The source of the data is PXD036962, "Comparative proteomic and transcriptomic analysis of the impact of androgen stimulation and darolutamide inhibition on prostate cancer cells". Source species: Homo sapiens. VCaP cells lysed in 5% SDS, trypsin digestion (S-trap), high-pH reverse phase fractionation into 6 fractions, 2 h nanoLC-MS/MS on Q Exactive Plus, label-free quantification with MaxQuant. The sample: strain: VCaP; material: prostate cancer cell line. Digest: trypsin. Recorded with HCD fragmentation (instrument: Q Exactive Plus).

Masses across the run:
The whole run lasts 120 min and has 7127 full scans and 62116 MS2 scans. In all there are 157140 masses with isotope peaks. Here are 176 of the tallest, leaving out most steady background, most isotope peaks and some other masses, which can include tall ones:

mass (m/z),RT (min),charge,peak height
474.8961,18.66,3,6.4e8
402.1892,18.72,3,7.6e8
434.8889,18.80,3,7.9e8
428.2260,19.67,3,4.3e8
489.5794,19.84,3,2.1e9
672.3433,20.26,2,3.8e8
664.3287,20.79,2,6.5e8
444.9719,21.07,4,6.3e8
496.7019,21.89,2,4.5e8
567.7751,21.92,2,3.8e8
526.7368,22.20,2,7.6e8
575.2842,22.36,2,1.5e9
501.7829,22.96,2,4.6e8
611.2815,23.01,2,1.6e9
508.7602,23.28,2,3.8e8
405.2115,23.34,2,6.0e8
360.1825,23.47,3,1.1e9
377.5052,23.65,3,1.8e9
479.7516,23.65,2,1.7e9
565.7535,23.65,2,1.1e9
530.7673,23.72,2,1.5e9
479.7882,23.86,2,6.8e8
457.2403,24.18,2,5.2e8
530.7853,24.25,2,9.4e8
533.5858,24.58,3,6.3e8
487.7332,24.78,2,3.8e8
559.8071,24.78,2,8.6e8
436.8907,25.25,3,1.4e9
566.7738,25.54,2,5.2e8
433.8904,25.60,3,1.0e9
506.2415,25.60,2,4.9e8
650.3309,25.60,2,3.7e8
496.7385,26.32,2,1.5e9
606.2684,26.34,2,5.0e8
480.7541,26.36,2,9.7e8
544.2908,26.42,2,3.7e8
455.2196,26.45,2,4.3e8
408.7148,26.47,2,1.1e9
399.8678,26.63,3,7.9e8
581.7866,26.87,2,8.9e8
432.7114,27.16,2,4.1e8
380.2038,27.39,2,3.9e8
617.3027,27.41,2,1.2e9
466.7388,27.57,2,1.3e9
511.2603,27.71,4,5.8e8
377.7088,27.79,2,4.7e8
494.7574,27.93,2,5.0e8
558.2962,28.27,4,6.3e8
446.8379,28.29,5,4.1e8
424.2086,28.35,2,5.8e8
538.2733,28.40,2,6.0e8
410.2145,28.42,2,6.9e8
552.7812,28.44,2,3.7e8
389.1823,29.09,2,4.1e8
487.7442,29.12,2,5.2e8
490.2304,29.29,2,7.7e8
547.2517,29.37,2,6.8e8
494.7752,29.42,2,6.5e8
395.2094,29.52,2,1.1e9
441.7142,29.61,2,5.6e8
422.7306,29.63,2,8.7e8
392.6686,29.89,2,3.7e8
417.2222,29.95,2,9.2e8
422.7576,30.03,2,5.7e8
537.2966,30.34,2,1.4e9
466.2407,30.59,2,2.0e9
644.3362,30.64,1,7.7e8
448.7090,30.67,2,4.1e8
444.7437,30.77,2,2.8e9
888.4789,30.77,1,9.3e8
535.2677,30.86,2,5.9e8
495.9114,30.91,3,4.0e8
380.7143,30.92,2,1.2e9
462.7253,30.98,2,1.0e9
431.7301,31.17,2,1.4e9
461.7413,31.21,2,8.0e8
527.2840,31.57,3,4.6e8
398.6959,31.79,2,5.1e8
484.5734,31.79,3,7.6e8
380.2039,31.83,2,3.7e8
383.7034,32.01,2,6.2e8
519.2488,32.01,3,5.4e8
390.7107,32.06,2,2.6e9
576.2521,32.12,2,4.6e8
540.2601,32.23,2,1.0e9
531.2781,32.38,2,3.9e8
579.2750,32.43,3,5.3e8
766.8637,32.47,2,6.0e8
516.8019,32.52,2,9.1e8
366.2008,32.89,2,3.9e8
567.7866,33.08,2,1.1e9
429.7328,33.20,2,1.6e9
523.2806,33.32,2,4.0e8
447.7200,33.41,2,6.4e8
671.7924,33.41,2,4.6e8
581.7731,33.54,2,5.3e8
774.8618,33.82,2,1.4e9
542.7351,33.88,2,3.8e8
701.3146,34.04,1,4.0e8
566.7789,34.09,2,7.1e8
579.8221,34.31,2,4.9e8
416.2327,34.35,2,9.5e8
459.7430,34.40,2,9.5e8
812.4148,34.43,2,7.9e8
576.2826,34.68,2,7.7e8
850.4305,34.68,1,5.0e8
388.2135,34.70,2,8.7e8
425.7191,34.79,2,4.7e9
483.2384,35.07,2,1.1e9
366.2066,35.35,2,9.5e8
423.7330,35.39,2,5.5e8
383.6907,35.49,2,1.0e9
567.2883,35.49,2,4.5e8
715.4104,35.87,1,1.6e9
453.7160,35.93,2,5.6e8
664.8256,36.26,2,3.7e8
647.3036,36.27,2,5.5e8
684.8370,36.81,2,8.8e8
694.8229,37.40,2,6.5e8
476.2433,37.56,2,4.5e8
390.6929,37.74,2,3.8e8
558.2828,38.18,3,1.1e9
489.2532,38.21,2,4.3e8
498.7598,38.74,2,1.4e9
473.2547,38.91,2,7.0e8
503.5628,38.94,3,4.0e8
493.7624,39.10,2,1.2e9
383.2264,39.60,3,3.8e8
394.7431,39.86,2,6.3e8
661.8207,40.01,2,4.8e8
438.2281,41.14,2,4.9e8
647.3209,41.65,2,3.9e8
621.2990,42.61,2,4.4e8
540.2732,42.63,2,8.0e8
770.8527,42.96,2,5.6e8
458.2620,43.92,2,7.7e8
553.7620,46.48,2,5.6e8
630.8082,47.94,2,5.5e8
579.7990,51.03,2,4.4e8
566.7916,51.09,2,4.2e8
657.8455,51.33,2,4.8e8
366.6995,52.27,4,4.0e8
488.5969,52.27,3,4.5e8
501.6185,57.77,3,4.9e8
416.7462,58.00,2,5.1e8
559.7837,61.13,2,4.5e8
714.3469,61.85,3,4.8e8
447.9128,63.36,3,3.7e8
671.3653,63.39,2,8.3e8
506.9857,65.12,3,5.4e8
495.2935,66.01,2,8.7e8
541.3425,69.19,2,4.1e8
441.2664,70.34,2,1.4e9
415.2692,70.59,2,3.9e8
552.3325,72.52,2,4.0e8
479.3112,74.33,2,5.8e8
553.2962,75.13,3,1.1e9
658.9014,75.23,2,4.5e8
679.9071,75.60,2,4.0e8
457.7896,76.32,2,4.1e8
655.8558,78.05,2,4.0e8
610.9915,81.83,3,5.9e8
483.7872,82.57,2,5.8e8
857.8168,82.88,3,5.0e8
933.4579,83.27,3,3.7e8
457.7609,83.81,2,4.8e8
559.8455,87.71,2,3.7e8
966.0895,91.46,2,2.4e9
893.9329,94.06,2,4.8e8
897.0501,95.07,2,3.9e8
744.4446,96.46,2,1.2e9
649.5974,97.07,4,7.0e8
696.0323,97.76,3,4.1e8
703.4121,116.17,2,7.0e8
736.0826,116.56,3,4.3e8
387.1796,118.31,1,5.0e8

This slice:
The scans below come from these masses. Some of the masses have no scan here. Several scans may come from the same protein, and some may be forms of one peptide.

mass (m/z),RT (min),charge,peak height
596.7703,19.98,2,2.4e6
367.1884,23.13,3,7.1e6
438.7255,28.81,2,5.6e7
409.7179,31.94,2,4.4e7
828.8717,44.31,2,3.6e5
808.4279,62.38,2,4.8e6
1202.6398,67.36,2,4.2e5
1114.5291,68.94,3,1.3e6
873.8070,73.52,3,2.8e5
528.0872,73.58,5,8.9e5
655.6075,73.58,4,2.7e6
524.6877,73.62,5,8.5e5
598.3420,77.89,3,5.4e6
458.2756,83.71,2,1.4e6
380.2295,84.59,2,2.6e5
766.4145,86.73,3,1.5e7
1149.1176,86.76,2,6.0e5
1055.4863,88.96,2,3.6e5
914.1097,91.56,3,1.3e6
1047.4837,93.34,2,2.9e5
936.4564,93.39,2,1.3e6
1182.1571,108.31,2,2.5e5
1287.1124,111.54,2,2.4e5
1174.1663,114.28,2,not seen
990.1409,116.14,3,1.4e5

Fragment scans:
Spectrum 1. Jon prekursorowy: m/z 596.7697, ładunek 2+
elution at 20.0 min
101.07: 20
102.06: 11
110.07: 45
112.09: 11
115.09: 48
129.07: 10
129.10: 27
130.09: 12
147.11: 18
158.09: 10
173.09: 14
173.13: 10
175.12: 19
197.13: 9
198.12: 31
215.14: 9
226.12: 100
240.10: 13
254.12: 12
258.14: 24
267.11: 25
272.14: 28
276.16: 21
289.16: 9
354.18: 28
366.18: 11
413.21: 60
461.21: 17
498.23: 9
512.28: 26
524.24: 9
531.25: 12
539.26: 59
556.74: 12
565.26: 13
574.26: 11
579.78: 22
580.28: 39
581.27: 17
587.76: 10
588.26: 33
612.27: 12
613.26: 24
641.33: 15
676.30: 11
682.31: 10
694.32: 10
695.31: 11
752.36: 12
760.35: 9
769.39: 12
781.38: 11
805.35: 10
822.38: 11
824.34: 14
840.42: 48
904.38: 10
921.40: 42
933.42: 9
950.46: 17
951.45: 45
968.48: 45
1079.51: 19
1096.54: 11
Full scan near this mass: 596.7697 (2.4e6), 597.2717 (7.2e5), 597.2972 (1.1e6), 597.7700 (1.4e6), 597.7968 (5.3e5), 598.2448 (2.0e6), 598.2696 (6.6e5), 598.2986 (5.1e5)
Shortlist:
  N[+0.9840]RPEDYQGGR 90%
Peak identities:
  539.26 y9^2
  921.40 y8
  580.28 y5
  588.26 parent-NH3^2
  272.14 b2
  613.26 b5
  101.07 immonium Q
  175.12 y1
  461.21 y8^2
  824.34 y7
  254.12 b2-H2O
  112.09 immonium R-NH3
  695.31 y6
  102.06 immonium E
  158.09 y1-NH3
  904.38 b7
  587.76 parent-H2O^2
  289.16 y3
  498.23 b4

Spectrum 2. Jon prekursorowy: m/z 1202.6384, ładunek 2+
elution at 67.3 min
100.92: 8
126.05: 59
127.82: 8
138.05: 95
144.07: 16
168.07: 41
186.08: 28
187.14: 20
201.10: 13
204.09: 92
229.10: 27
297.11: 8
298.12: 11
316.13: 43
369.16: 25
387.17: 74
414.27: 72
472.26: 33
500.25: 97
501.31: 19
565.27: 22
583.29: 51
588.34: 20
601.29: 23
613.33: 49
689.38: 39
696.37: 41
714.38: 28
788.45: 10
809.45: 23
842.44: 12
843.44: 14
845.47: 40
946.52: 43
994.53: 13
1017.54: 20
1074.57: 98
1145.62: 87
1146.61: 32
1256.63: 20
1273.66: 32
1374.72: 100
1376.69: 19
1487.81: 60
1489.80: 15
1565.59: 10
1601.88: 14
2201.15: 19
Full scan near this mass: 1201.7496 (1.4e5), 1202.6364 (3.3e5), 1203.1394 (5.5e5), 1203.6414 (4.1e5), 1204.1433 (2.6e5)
Shortlist:
  TIPMSAIITQAGATGVTSSPGIK and O-linked sugar of composition HexNAc1 (+203.079 Da), position not fixed by the fragments 90%
Peak identities:
  1374.72 y15
  1074.57 y12
  500.25 int. PMSAI
  138.05 HexNAc fragment
  204.09 HexNAc
  1145.62 y13
  387.17 int. PMSA
  414.27 y4
  1487.81 y16
  583.29 b6-H2O
  613.33 int. PMSAII
  316.13 int. PMS
  946.52 y10
  696.37 b7-H2O
  168.07 HexNAc-2H2O
  845.47 y9
  689.38 y7
  1273.66 y14
  714.38 b7
  186.08 HexNAc-H2O
  229.10 int. PM
  809.45 b8-H2O
  601.29 b6
  1017.54 y11
  1256.63 y14-NH3
  187.14 a2
  588.34 y6
  2201.15 Y0
  501.31 y5
  144.07 HexNAc fragment
  201.10 int. PM-CO
  298.12 int. PMS-H2O
  788.45 y8

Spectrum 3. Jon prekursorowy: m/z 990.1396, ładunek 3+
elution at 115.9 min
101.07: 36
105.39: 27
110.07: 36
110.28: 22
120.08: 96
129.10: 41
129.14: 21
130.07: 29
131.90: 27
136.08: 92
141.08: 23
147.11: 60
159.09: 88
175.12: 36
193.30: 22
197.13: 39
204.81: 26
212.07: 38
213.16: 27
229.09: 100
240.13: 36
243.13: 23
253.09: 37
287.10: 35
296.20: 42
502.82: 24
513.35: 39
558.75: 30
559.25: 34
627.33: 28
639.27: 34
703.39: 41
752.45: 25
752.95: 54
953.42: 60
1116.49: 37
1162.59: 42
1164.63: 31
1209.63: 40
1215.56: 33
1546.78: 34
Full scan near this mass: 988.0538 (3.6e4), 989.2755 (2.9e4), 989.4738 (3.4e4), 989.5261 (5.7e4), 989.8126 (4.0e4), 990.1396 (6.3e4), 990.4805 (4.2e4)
Shortlist: no confident match

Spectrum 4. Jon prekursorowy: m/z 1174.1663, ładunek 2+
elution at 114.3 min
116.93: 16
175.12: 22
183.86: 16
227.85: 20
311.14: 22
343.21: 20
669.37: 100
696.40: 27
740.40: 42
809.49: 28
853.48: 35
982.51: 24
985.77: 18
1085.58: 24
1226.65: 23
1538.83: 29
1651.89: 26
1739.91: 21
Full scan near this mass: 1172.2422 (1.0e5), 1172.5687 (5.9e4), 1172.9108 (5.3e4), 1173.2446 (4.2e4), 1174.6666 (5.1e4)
Shortlist:
  ALLAGQAALLQALMELAPASAPAR 90%
Peak identities:
  669.37 y7
  740.40 y8
  853.48 y9
  1538.83 y15
  809.49 b9
  696.40 b8
  1651.89 y16
  982.51 y10
  1226.65 y12
  175.12 y1
  343.21 y3

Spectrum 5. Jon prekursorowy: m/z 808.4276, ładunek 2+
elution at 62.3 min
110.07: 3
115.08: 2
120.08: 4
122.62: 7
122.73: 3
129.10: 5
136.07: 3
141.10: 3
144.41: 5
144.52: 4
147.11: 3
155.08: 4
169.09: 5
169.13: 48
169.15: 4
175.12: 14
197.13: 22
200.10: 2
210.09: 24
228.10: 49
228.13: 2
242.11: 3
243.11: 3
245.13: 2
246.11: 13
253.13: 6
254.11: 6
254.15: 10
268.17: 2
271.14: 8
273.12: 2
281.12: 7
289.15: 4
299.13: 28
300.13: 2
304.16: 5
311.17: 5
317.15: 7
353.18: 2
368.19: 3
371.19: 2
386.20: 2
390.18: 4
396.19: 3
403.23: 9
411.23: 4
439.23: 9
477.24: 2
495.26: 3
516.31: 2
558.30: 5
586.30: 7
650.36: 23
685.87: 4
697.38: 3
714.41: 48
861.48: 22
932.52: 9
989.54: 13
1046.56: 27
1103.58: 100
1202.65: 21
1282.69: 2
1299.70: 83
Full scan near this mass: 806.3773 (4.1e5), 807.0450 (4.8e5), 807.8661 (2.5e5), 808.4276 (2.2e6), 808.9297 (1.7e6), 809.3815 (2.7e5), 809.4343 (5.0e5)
Shortlist:
  GSTAPVGGGAFPTIVER 99%
Peak identities:
  1103.58 y11
  1299.70 y13
  228.10 b3-H2O
  714.41 y6
  299.13 b4-H2O
  1046.56 y10
  650.36 y13^2
  861.48 y7
  197.13 int. PV
  1202.65 y12
  175.12 y1
  989.54 y9
  246.11 b3
  932.52 y8
  439.23 int. PVGGGA
  403.23 y3
  271.14 int. VGGG
  317.15 b4
  304.16 y2
  311.17 int. PVGG
  289.15 a4
  120.08 immonium F
  685.87 y14^2
  396.19 b5-H2O
  243.11 int. GGGA
  697.38 y6-NH3
  368.19 int. PVGGG
  495.26 b6-H2O
  386.20 y3-NH3
  1282.69 y13-NH3
  516.31 y4
  268.17 int. APV

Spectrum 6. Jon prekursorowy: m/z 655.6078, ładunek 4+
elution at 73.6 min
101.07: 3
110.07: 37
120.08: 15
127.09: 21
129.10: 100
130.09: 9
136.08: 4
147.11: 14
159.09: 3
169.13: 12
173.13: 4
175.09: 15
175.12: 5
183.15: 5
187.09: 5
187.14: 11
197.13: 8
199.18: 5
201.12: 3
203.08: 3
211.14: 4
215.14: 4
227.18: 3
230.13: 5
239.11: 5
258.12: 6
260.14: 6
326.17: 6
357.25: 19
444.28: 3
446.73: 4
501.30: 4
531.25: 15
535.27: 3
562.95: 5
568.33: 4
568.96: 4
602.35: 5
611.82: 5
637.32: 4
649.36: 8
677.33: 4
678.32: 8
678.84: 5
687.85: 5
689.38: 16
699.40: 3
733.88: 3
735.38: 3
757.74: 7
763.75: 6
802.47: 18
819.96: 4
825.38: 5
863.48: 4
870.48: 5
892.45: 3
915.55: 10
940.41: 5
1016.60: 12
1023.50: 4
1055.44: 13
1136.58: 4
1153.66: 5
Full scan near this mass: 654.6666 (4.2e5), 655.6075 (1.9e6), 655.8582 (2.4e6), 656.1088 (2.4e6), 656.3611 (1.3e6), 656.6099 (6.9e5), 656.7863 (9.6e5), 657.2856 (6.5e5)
Shortlist:
  AMKPVETHSLQMLHTILSTGSPLK 99%
Peak identities:
  129.10 y1-H2O
  110.07 immonium H
  357.25 y3
  802.47 y8
  689.38 y7
  175.09 a2
  147.11 y1
  1016.60 y10
  915.55 y9
  130.09 y1-NH3
  763.75 y21^3
  326.17 int. PVE
  611.82 b11^2
  602.35 y6
  1153.66 y11
  568.96 b15^3
  568.33 y11-H2O^2
  863.48 y16^2
  677.33 b12^2
  501.30 y5
  819.96 y15^2
  535.27 b14^3
  101.07 immonium Q
  203.08 b2
  733.88 b13^2
  444.28 y4

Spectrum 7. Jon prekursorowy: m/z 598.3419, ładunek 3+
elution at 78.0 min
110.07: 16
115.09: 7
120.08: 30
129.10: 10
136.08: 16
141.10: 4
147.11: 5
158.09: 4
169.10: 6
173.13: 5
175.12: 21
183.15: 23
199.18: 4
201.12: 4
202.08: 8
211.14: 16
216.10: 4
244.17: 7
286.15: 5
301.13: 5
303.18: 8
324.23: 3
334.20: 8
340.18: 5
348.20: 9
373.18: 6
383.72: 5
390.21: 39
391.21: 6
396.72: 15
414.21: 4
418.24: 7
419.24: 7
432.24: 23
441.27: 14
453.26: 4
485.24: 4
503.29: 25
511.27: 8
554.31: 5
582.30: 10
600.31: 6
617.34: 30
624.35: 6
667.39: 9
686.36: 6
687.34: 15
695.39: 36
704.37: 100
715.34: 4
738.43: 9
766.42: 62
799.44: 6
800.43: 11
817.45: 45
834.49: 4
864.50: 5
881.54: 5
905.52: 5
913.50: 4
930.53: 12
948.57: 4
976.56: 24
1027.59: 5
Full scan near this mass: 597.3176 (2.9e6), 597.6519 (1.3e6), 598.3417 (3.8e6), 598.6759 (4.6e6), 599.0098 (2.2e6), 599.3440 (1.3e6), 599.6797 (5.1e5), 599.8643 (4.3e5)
Shortlist:
  APLHYLAPLLSNLSQR 99%
Peak identities:
  704.37 y6
  766.42 b7
  817.45 y7
  390.21 y3
  695.39 b6
  617.34 y5
  503.29 y4
  976.56 b9
  183.15 int. PL-CO
  432.24 b8^2
  175.12 y1
  136.08 immonium Y
  211.14 int. PL
  110.07 immonium H
  687.34 y6-NH3
  930.53 y8
  800.43 y7-NH3
  582.30 b5
  348.20 b6^2
  738.43 a7
  667.39 a6
  303.18 y2
  202.08 int. SN
  511.27 int. PLHY
  419.24 b4
  169.10 b2
  624.35 int. PLHYL
  799.44 y7-H2O
  373.18 y3-NH3
  686.36 y6-H2O
  600.31 y5-NH3
  286.15 y2-NH3
  1027.59 y9
  383.72 b7^2
  173.13 int. LS-CO
  301.13 int. HY
  554.31 a5
  141.10 a2
  201.12 int. LS
  414.21 int. LHY
  158.09 y1-NH3
  913.50 y8-NH3
  948.57 a9
  216.10 int. SQ
  324.23 int. PLL

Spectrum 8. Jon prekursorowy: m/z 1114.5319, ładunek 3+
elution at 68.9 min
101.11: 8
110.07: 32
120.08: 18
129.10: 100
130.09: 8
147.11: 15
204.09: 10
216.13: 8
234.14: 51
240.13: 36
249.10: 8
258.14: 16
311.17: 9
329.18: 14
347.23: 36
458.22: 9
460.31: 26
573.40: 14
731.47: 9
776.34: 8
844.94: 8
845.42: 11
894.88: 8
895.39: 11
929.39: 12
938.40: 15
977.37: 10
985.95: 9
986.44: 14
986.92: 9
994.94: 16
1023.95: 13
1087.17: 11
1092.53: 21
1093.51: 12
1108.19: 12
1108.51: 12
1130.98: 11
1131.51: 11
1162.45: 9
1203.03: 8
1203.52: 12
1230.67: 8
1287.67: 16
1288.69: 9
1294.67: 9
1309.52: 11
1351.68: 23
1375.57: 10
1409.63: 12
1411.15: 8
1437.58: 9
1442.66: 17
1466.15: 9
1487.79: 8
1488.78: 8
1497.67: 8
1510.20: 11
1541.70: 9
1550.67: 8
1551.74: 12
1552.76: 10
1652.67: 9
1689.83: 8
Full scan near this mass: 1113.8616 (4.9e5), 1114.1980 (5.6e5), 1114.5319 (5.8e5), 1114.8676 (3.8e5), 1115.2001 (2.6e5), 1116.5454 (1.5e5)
Shortlist:
  KEAESCDCLQGFQLTHSLGGGTGSGM[+15.9949]GTLLISK 45%
  KEAESCDCLQGFQLTHSLGGGTGSGM[+15.9949]GTLLLSK 45%
I/L variants: identical fragment masses.
Peak identities for the first candidate:
  129.10 y1-H2O
  234.14 y2
  347.23 y3
  240.13 b2-H2O
  110.07 immonium H
  460.31 y4
  1351.68 y15
  120.08 immonium F
  258.14 b2
  147.11 y1
  573.40 y5
  329.18 b3
  731.47 y7
  458.22 b4
  311.17 b3-H2O
  1294.67 y14
  101.11 a1
  216.13 y2-H2O
  130.09 y1-NH3
  844.94 y18^2
  1230.67 y14-CH4SO

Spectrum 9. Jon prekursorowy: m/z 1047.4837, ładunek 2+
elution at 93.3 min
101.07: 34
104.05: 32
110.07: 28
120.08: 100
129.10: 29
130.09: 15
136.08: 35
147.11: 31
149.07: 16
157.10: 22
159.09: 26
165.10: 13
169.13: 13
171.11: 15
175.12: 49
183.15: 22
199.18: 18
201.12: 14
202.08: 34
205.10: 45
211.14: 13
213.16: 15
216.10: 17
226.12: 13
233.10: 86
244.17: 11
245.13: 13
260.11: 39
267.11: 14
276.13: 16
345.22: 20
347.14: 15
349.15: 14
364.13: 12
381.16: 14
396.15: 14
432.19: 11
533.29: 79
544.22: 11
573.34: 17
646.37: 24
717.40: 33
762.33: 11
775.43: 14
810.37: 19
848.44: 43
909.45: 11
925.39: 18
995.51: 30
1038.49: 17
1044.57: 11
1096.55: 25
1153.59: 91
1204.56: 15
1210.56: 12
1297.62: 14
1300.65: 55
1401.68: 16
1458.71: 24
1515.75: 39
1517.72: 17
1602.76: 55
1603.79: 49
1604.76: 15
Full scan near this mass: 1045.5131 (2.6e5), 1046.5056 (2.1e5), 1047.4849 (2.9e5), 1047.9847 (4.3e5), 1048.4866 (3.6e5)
Shortlist:
  TMMQSGGTFGTFMAIGMGIR 99%
Peak identities:
  120.08 immonium F
  1153.59 y11
  233.10 b2
  533.29 y5
  1602.76 y16
  1300.65 y12
  175.12 y1
  205.10 a2
  848.44 y8
  1515.75 y15
  260.11 int. MQ
  101.07 immonium Q
  202.08 int. SGG
  717.40 y7
  104.05 immonium M
  995.51 y9
  1096.55 y10
  1458.71 y14
  646.37 y6
  345.22 y3
  1038.49 parent-H2O^2
  216.10 int. QS
  1401.68 y13
  171.11 int. IG
  347.14 int. MQS
  364.13 b3

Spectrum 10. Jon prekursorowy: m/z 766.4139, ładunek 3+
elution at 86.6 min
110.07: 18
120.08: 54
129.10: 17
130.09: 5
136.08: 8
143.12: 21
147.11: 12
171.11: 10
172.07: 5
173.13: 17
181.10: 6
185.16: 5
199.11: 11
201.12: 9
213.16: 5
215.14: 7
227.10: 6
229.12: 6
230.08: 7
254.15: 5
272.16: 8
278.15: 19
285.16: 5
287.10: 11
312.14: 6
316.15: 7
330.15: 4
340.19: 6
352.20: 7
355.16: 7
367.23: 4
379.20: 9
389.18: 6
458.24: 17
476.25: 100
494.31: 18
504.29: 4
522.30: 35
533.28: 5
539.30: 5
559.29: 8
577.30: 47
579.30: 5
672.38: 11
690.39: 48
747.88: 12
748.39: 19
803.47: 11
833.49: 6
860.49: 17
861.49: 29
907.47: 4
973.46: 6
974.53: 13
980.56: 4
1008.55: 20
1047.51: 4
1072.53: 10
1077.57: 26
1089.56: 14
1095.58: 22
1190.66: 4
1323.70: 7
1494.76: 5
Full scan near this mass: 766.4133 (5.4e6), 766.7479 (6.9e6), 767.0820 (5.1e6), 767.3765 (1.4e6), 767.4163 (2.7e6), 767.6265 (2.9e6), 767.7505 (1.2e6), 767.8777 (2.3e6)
Shortlist:
  GITLHPELFSIDNGLLTPTMK 99%
Peak identities:
  476.25 y4
  120.08 immonium F
  690.39 y6
  577.30 y5
  522.30 b5
  861.49 b8
  1077.57 b10-H2O
  1095.58 b10
  143.12 a2
  1008.55 b9
  748.39 b14^2 iso1
  278.15 y2
  110.07 immonium H
  494.31 a5
  860.49 y8
  173.13 int. SI-CO
  458.24 y4-H2O
  129.10 y1-H2O
  1089.56 y10
  974.53 y9
  747.88 b14^2
  147.11 y1
  803.47 y7
  287.10 int. DNG
  199.11 int. TP
  672.38 y6-H2O
  171.11 b2
  1072.53 y10-NH3
  201.12 int. SI
  379.20 y3
  272.16 b3
  559.29 y5-H2O
  316.15 int. SID
  230.08 int. DN
  352.20 int. TLH
  1323.70 b12
  215.14 int. IT
  312.14 int. PTM-H2O
  340.19 int. PEL
  181.10 y3-H2O^2
  833.49 a8
  229.12 int. ID
  227.10 int. PE
  130.09 y1-NH3
  254.15 b3-H2O
  1494.76 b14
  172.07 int. NG
  285.16 int. NGL
  1190.66 b11-H2O
  367.23 b4-H2O
  980.56 a9
  330.15 int. PTM
  504.29 b5-H2O

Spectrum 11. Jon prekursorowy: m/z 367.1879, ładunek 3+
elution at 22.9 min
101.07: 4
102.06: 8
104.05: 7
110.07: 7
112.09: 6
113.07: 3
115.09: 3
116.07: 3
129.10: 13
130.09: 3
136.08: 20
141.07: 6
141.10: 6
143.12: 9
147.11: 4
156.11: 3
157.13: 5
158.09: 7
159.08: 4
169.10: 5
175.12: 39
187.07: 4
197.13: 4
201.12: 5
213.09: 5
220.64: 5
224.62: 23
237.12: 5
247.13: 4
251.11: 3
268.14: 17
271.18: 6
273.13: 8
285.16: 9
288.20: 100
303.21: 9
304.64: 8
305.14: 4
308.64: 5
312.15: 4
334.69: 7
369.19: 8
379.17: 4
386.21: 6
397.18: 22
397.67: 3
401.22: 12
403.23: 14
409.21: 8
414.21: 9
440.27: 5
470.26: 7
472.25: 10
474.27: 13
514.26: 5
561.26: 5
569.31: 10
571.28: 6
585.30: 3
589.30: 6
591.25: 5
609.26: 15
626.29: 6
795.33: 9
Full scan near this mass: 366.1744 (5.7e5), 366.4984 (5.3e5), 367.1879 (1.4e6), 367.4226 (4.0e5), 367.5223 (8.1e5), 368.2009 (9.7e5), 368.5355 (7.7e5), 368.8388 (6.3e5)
Shortlist:
  QREPDADIR 99%
Peak identities:
  288.20 y2
  175.12 y1
  397.18 b3-NH3
  268.14 b2-NH3
  609.26 b5-NH3
  403.23 y3
  474.27 y4
  414.21 b3
  795.33 b7-NH3
  102.06 immonium E
  304.64 b5-H2O^2
  158.09 y1-NH3
  271.18 y2-NH3
  589.30 y5
  571.28 y5-H2O
  386.21 a3
  112.09 immonium R-NH3
  626.29 b5
  213.09 int. PD
  187.07 int. DA
  159.08 int. DA-CO
  101.07 a1
  305.14 b5-NH3^2
  247.13 b4-H2O^2
  397.67 b7-H2O^2

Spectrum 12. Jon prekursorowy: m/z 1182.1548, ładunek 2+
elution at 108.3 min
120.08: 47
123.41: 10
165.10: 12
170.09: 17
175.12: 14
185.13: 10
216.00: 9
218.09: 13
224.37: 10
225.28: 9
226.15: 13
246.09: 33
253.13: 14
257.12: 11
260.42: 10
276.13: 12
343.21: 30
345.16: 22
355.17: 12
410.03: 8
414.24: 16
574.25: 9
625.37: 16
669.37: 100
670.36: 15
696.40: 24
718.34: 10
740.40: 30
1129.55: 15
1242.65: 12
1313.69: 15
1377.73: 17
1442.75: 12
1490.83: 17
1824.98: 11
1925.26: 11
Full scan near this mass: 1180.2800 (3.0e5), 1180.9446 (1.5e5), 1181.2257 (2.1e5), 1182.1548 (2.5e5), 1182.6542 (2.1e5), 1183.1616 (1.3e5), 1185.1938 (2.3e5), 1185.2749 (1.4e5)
Relative to scan 4, the neutral mass is about 15.98 Da heavier. Shared peaks include scan 4's b8, y1, y3, y7 and y8. Moved by the same mass: scan 4's y12 to 1242.65.
Shortlist:
  ALLAGQAALLQALM[+15.9949]ELAPASAPAR 90%
Peak identities:
  669.37 y7
  343.21 y3
  740.40 y8
  696.40 b8
  1377.73 y14-CH4SO
  1490.83 y15-CH4SO
  625.37 b7
  414.24 y4
  1129.55 y11
  1313.69 y13
  175.12 y1
  1242.65 y12
  257.12 int. AGQ
  185.13 b2

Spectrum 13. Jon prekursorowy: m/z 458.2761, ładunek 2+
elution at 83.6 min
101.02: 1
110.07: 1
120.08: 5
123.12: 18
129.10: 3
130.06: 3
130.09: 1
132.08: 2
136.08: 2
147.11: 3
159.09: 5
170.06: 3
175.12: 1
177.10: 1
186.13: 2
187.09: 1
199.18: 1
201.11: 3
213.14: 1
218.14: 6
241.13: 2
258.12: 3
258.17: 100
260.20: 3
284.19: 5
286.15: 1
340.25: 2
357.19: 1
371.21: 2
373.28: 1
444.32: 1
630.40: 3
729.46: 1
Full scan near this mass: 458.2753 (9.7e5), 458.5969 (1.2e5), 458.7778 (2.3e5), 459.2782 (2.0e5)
Shortlist:
  WVWALLK 90%
Peak identities:
  159.09 immonium W
  129.10 y1-H2O
  630.40 y5
  147.11 y1
  260.20 y2
  130.09 y1-NH3
  373.28 y3
  444.32 y4
  729.46 y6
  286.15 b2

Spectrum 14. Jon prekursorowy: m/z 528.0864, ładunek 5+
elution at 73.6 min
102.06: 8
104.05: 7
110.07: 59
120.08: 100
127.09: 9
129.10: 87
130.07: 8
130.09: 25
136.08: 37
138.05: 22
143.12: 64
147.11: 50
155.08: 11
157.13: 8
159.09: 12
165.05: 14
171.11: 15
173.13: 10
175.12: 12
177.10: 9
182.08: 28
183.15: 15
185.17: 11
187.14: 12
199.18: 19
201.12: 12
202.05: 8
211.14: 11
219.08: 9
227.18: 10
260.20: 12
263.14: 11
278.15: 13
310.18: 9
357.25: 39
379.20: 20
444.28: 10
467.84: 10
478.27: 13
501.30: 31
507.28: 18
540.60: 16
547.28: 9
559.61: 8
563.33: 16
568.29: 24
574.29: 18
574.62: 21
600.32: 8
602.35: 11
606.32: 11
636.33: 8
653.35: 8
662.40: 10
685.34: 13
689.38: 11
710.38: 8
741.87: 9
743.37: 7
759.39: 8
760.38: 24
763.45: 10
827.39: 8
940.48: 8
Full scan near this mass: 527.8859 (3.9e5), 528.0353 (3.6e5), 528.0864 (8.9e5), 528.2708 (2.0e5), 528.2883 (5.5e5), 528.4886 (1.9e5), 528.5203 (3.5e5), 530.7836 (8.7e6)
Shortlist:
  AM[+15.9949]KPVETHSLQMLHTILSTGSPLK via the M+1 peak 85%
  AMKPVETHSLQM[+15.9949]LHTILSTGSPLK via the M+1 peak 10%
The site of the modification is ambiguous.
Peak identities for the first candidate:
  129.10 y1-H2O
  110.07 immonium H
  147.11 y1
  357.25 y3
  501.30 y5
  130.09 y1-NH3
  760.38 b21^3
  574.62 b15^3 iso1
  574.29 b15^3
  540.60 b14^3
  685.34 b12^2
  260.20 y2
  602.35 y6
  689.38 y7
  155.08 b2-CH4SO
  444.28 y4
  219.08 b2
  741.87 b13^2
  102.06 immonium E
  104.05 immonium M

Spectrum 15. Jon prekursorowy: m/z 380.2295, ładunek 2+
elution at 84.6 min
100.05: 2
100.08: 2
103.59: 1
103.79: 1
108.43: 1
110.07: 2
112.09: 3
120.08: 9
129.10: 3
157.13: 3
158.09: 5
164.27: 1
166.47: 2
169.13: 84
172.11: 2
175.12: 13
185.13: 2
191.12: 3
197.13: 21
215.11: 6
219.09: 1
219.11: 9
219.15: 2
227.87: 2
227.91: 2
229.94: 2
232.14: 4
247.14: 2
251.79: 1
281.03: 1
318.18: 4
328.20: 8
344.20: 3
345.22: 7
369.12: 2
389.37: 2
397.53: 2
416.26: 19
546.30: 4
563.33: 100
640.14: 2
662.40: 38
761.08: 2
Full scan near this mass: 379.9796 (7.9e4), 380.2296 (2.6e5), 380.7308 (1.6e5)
Shortlist:
  PVFALGR 99%
Peak identities:
  563.33 y5
  169.13 a2
  662.40 y6
  197.13 b2
  416.26 y4
  175.12 y1
  120.08 immonium F
  219.11 int. FA
  328.20 y3-NH3
  345.22 y3
  215.11 y2-NH3
  158.09 y1-NH3
  232.14 y2
  546.30 y5-NH3
  318.18 int. VFA
  112.09 immonium R-NH3
  157.13 int. AL-CO
  191.12 int. FA-CO
  344.20 b3
  247.14 int. VF
  185.13 int. AL
  219.15 int. VF-CO

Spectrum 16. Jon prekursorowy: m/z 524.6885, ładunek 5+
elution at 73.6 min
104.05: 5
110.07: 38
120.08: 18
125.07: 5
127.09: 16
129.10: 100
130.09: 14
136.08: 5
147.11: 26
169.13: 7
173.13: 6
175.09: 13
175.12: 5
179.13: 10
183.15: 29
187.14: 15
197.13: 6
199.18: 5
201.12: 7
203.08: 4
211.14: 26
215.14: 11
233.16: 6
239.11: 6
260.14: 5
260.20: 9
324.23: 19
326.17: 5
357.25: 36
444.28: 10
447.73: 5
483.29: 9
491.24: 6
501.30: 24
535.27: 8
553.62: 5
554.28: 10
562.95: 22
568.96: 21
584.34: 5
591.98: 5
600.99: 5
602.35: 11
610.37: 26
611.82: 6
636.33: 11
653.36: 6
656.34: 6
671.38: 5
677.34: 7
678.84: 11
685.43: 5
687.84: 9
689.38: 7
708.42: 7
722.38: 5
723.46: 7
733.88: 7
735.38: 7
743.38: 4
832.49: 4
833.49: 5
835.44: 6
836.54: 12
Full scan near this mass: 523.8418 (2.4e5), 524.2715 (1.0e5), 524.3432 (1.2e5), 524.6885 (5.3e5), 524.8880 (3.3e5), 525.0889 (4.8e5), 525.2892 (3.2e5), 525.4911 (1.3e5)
Same neutral mass as scan 6, at another charge and at about the same time. Shared peaks include that scan's b14^3, b15^3, y1, y3, y4, y5, y6 and y7.
Shortlist:
  AMKPVETHSLQMLHTILSTGSPLK 99%
Peak identities:
  129.10 y1-H2O
  110.07 immonium H
  357.25 y3
  147.11 y1
  501.30 y5
  568.96 b15^3
  130.09 y1-NH3
  175.09 a2
  602.35 y6
  179.13 y3^2
  444.28 y4
  483.29 y5-H2O
  260.20 y2
  535.27 b14^3
  733.88 b13^2
  689.38 y7
  677.34 b12^2
  611.82 b11^2
  491.24 b9^2
  656.34 b6
  104.05 immonium M
  447.73 b8^2
  326.17 int. PVE
  671.38 y7-H2O
  584.34 y6-H2O
  203.08 b2

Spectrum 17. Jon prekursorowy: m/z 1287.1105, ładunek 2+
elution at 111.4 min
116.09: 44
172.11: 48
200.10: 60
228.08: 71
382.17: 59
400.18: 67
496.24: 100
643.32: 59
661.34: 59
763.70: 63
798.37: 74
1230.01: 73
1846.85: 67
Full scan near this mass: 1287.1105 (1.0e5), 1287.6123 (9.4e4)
Shortlist:
  QAAELFLDTVSTFTSYELMDYK via the M+1 peak 60%
  another sequence or form 40%
Peak identities:
  496.24 b5-NH3
  798.37 y6
  400.18 b4
  200.10 b2
  382.17 b4-H2O
  643.32 b6-NH3
  172.11 a2

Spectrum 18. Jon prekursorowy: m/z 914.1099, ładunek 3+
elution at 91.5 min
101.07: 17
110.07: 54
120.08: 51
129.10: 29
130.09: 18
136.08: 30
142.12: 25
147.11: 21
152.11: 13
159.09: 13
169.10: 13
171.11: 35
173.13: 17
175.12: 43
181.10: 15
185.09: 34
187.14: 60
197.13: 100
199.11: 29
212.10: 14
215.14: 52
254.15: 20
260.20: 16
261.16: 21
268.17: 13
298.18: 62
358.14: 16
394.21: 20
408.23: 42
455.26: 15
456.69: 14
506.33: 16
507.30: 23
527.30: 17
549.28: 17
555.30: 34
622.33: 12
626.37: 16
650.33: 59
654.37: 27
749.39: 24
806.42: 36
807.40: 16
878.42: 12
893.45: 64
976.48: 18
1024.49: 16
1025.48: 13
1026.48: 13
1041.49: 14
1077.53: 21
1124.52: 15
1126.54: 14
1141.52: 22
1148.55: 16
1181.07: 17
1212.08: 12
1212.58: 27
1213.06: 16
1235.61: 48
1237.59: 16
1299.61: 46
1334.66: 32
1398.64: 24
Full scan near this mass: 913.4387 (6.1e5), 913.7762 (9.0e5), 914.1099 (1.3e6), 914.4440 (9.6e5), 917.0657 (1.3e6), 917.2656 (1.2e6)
Shortlist:
  LTTP[+15.9949]TYGDLNHLVSATM[+15.9949]SGVTTC[+57.0215]LR 65%
  LTTPTYGDLNH[+15.9949]LVSATM[+15.9949]SGVTTC[+57.0215]LR 5%
  another sequence or form 30%
The site of the modification is ambiguous.
Peak identities for the first candidate:
  197.13 b2-H2O
  893.45 y8
  298.18 b3-H2O
  187.14 a2
  650.33 y5
  110.07 immonium H
  215.14 b2
  1235.61 y12-CH4SO
  1299.61 y12
  175.12 y1
  806.42 y7
  1334.66 y13-CH4SO
  136.08 immonium Y
  1212.58 y11
  749.39 y6
  1141.52 y10
  976.48 y9-CH4SO
  1181.07 y22-CH4SO^2
  549.28 y4
  1213.06 y22^2
  1024.49 y19^2
  1124.52 y10-NH3

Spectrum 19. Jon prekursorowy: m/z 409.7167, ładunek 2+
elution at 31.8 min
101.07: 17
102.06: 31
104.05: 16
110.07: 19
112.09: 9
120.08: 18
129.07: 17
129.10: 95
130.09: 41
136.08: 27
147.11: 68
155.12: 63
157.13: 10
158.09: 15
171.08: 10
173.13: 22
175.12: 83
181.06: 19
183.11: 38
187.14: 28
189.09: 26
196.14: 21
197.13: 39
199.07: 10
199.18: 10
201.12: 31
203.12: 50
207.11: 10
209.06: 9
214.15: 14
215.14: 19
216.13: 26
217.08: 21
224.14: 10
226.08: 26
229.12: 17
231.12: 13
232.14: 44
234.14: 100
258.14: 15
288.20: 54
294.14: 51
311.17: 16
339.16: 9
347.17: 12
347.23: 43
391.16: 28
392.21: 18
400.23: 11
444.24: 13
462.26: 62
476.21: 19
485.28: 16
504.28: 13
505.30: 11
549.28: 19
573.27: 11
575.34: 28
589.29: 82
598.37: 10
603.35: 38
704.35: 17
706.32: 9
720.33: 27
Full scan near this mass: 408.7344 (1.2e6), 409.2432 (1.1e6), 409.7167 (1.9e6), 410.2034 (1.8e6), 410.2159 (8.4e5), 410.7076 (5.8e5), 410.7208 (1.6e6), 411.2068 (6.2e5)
Shortlist:
  ENIDLSK 75%
  ENLDLSK 15%
I/L variants: identical fragment masses.
Peak identities for the first candidate:
  234.14 y2
  129.10 y1-H2O
  147.11 y1
  462.26 y4
  347.23 y3
  130.09 y1-NH3
  102.06 a1
  575.34 y5
  226.08 b2-H2O
  216.13 y2-H2O
  444.24 y4-H2O
  339.16 b3-H2O

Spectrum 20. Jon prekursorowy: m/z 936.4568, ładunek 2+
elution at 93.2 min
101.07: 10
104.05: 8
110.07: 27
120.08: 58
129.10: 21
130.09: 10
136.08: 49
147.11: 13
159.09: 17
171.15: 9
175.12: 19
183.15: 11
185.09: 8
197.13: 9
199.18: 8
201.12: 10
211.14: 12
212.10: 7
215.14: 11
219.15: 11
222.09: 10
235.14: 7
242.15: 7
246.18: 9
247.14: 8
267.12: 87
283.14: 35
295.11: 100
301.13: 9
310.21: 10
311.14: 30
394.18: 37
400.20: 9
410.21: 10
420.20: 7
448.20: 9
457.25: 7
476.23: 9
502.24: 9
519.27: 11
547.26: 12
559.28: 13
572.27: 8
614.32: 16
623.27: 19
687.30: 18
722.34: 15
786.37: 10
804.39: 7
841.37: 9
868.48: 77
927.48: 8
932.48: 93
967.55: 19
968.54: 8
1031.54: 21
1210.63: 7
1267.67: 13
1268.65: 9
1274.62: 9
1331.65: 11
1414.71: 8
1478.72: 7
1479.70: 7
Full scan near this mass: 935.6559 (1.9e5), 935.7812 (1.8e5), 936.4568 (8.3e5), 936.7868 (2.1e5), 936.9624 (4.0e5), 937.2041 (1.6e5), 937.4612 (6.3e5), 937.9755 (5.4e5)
Shortlist:
  MYVFGGWVPLVM[+15.9949]DDVK 99%
Peak identities:
  295.11 b2
  932.48 y8
  267.12 a2
  868.48 y8-CH4SO
  120.08 immonium F
  136.08 immonium Y
  394.18 b3
  1031.54 y9
  129.10 y1-H2O
  623.27 y5
  967.55 y9-CH4SO
  687.30 int. PLVM[+15.9949]DD
  159.09 immonium W
  722.34 y6
  1267.67 y12-CH4SO
  147.11 y1
  211.14 int. PL
  219.15 int. VF-CO
  183.15 int. PL-CO
  310.21 int. VPL
  130.09 y1-NH3
  410.21 int. YVF
  476.23 y4
  400.20 int. GGWV
  841.37 b7
  197.13 int. VP
  448.20 int. FGGW
  246.18 y2
  301.13 int. GGW
  104.05 immonium M
  247.14 int. VF
  572.27 int. PLVM[+15.9949]D
  457.25 int. PLVM[+15.9949]
  1478.72 y13

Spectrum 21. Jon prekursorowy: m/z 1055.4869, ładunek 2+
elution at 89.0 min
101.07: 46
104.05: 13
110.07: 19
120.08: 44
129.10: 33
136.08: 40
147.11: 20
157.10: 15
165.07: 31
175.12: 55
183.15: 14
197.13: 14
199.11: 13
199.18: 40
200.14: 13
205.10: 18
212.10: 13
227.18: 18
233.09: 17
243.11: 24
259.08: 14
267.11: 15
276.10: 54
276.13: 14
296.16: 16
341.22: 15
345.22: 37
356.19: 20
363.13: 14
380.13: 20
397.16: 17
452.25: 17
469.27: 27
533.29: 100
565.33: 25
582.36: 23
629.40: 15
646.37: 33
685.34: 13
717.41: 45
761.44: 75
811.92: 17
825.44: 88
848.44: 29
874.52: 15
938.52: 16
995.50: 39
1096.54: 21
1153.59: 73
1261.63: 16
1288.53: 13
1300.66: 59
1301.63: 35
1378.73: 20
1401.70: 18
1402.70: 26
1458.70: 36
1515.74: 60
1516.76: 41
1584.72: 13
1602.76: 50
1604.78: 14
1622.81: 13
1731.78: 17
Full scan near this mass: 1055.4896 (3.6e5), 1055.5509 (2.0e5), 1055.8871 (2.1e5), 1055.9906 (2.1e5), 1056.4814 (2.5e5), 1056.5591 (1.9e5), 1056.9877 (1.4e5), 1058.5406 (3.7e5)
Relative to scan 9, this peptide measures about 16.01 Da heavier. Shared peaks include scan 9's y9, y10, y11, y12, y13, y14, y15 and y16. Shifted by that mass: scan 9's b3 to 380.13.
Shortlist:
  TMM[+15.9949]QSGGTFGTFMAIGMGIR 95%
Peak identities:
  533.29 y5
  1153.59 y11
  1515.74 y15
  1300.66 y12
  175.12 y1
  276.10 int. M[+15.9949]Q
  1602.76 y16
  101.07 immonium Q
  717.41 y7
  120.08 immonium F
  995.50 y9
  345.22 y3
  1458.70 y14
  646.37 y6
  848.44 y8
  1402.70 y13 iso1
  1096.54 y10
  380.13 b3
  205.10 a2
  1401.70 y13
  233.09 b2
  363.13 int. M[+15.9949]QS
  104.05 immonium M

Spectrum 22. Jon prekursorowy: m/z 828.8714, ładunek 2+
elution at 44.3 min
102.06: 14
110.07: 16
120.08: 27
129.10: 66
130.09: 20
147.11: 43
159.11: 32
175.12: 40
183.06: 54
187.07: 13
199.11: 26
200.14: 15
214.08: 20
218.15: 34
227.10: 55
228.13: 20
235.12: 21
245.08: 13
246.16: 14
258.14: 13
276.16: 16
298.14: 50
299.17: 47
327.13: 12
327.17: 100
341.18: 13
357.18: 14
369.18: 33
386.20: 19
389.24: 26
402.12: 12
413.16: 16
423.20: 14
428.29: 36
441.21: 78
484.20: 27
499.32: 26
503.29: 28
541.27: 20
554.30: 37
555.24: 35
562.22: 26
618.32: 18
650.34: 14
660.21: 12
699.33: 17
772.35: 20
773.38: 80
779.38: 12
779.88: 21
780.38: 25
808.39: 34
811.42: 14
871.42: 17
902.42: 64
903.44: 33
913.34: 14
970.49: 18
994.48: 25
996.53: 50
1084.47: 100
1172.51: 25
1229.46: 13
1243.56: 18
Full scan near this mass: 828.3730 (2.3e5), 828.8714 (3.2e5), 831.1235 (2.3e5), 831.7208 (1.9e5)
Shortlist: unassigned

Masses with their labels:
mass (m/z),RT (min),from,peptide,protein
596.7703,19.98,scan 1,N[+0.9840]RPEDYQGGR,PDIA6
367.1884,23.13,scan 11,QREPDADIR,HGH1
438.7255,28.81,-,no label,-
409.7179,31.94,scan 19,ENIDLSK (I or L uncertain),AACS (or a close relative)
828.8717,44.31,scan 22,no label,-
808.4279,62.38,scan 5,GSTAPVGGGAFPTIVER,PDIA6
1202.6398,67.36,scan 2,TIPMSAIITQAGATGVTSSPGIK + O-linked sugar of composition HexNAc1 (+203.079 Da) (site open),HCFC1
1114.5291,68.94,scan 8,KEAESCDCLQGFQLTHSLGGGTGSGM[+15.9949]GTLLISK (I or L uncertain),TUBB (or a close relative)
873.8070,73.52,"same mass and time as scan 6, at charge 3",AMKPVETHSLQMLHTILSTGSPLK,AACS
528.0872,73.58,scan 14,AM[+15.9949]KPVETHSLQMLHTILSTGSPLK via the M+1 peak (site uncertain),AACS
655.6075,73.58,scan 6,AMKPVETHSLQMLHTILSTGSPLK,AACS
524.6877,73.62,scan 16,AMKPVETHSLQMLHTILSTGSPLK,AACS
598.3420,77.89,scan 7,APLHYLAPLLSNLSQR,HGH1
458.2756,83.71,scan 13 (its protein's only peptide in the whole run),WVWALLK,PDK2 (rests on one peptide)
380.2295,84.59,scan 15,PVFALGR,CPSF3 (or a close relative)
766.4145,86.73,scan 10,GITLHPELFSIDNGLLTPTMK,ACSL1
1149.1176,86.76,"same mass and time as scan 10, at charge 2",GITLHPELFSIDNGLLTPTMK,ACSL1
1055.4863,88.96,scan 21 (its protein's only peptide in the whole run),TMM[+15.9949]QSGGTFGTFMAIGMGIR,ROMO1 (rests on one peptide)
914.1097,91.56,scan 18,LTTP[+15.9949]TYGDLNHLVSATM[+15.9949]SGVTTC[+57.0215]LR (uncertain),"TUBB (or a close relative), if the peptide is right"
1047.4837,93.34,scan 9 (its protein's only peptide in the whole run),TMMQSGGTFGTFMAIGMGIR,ROMO1 (rests on one peptide)
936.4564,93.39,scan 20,MYVFGGWVPLVM[+15.9949]DDVK,HCFC1
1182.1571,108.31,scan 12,ALLAGQAALLQALM[+15.9949]ELAPASAPAR,HGH1
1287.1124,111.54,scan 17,QAAELFLDTVSTFTSYELMDYK via the M+1 peak (uncertain),"PSMD6, if the peptide is right"
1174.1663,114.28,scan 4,ALLAGQAALLQALMELAPASAPAR,HGH1
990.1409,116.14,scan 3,no label,-

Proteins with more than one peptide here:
- Scans 1 and 5: 2 peptides of Protein disulfide-isomerase A6 (PDIA6, Q15084). These scans cover residues 109-118 and 393-409 of its 440 residues.
- Scans 2 and 20: 2 peptides of Host cell factor 1 (HCFC1, P51610). These scans cover residues 267-282 and 771-793 of its 2035 residues.
- Scans 4, 7, 11 and 12: 3 peptides of Protein HGH1 homolog (HGH1, Q9BTY7). These scans cover residues 56-79, 171-186 and 278-286 of its 390 residues.
- Scans 6, 14, 16 and 19: 2 peptides of Acetoacetyl-CoA synthetase (AACS, Q86V21). These scans cover residues 246-252 and 392-415 of its 672 residues. 1 of the peptides could also come from a close relative.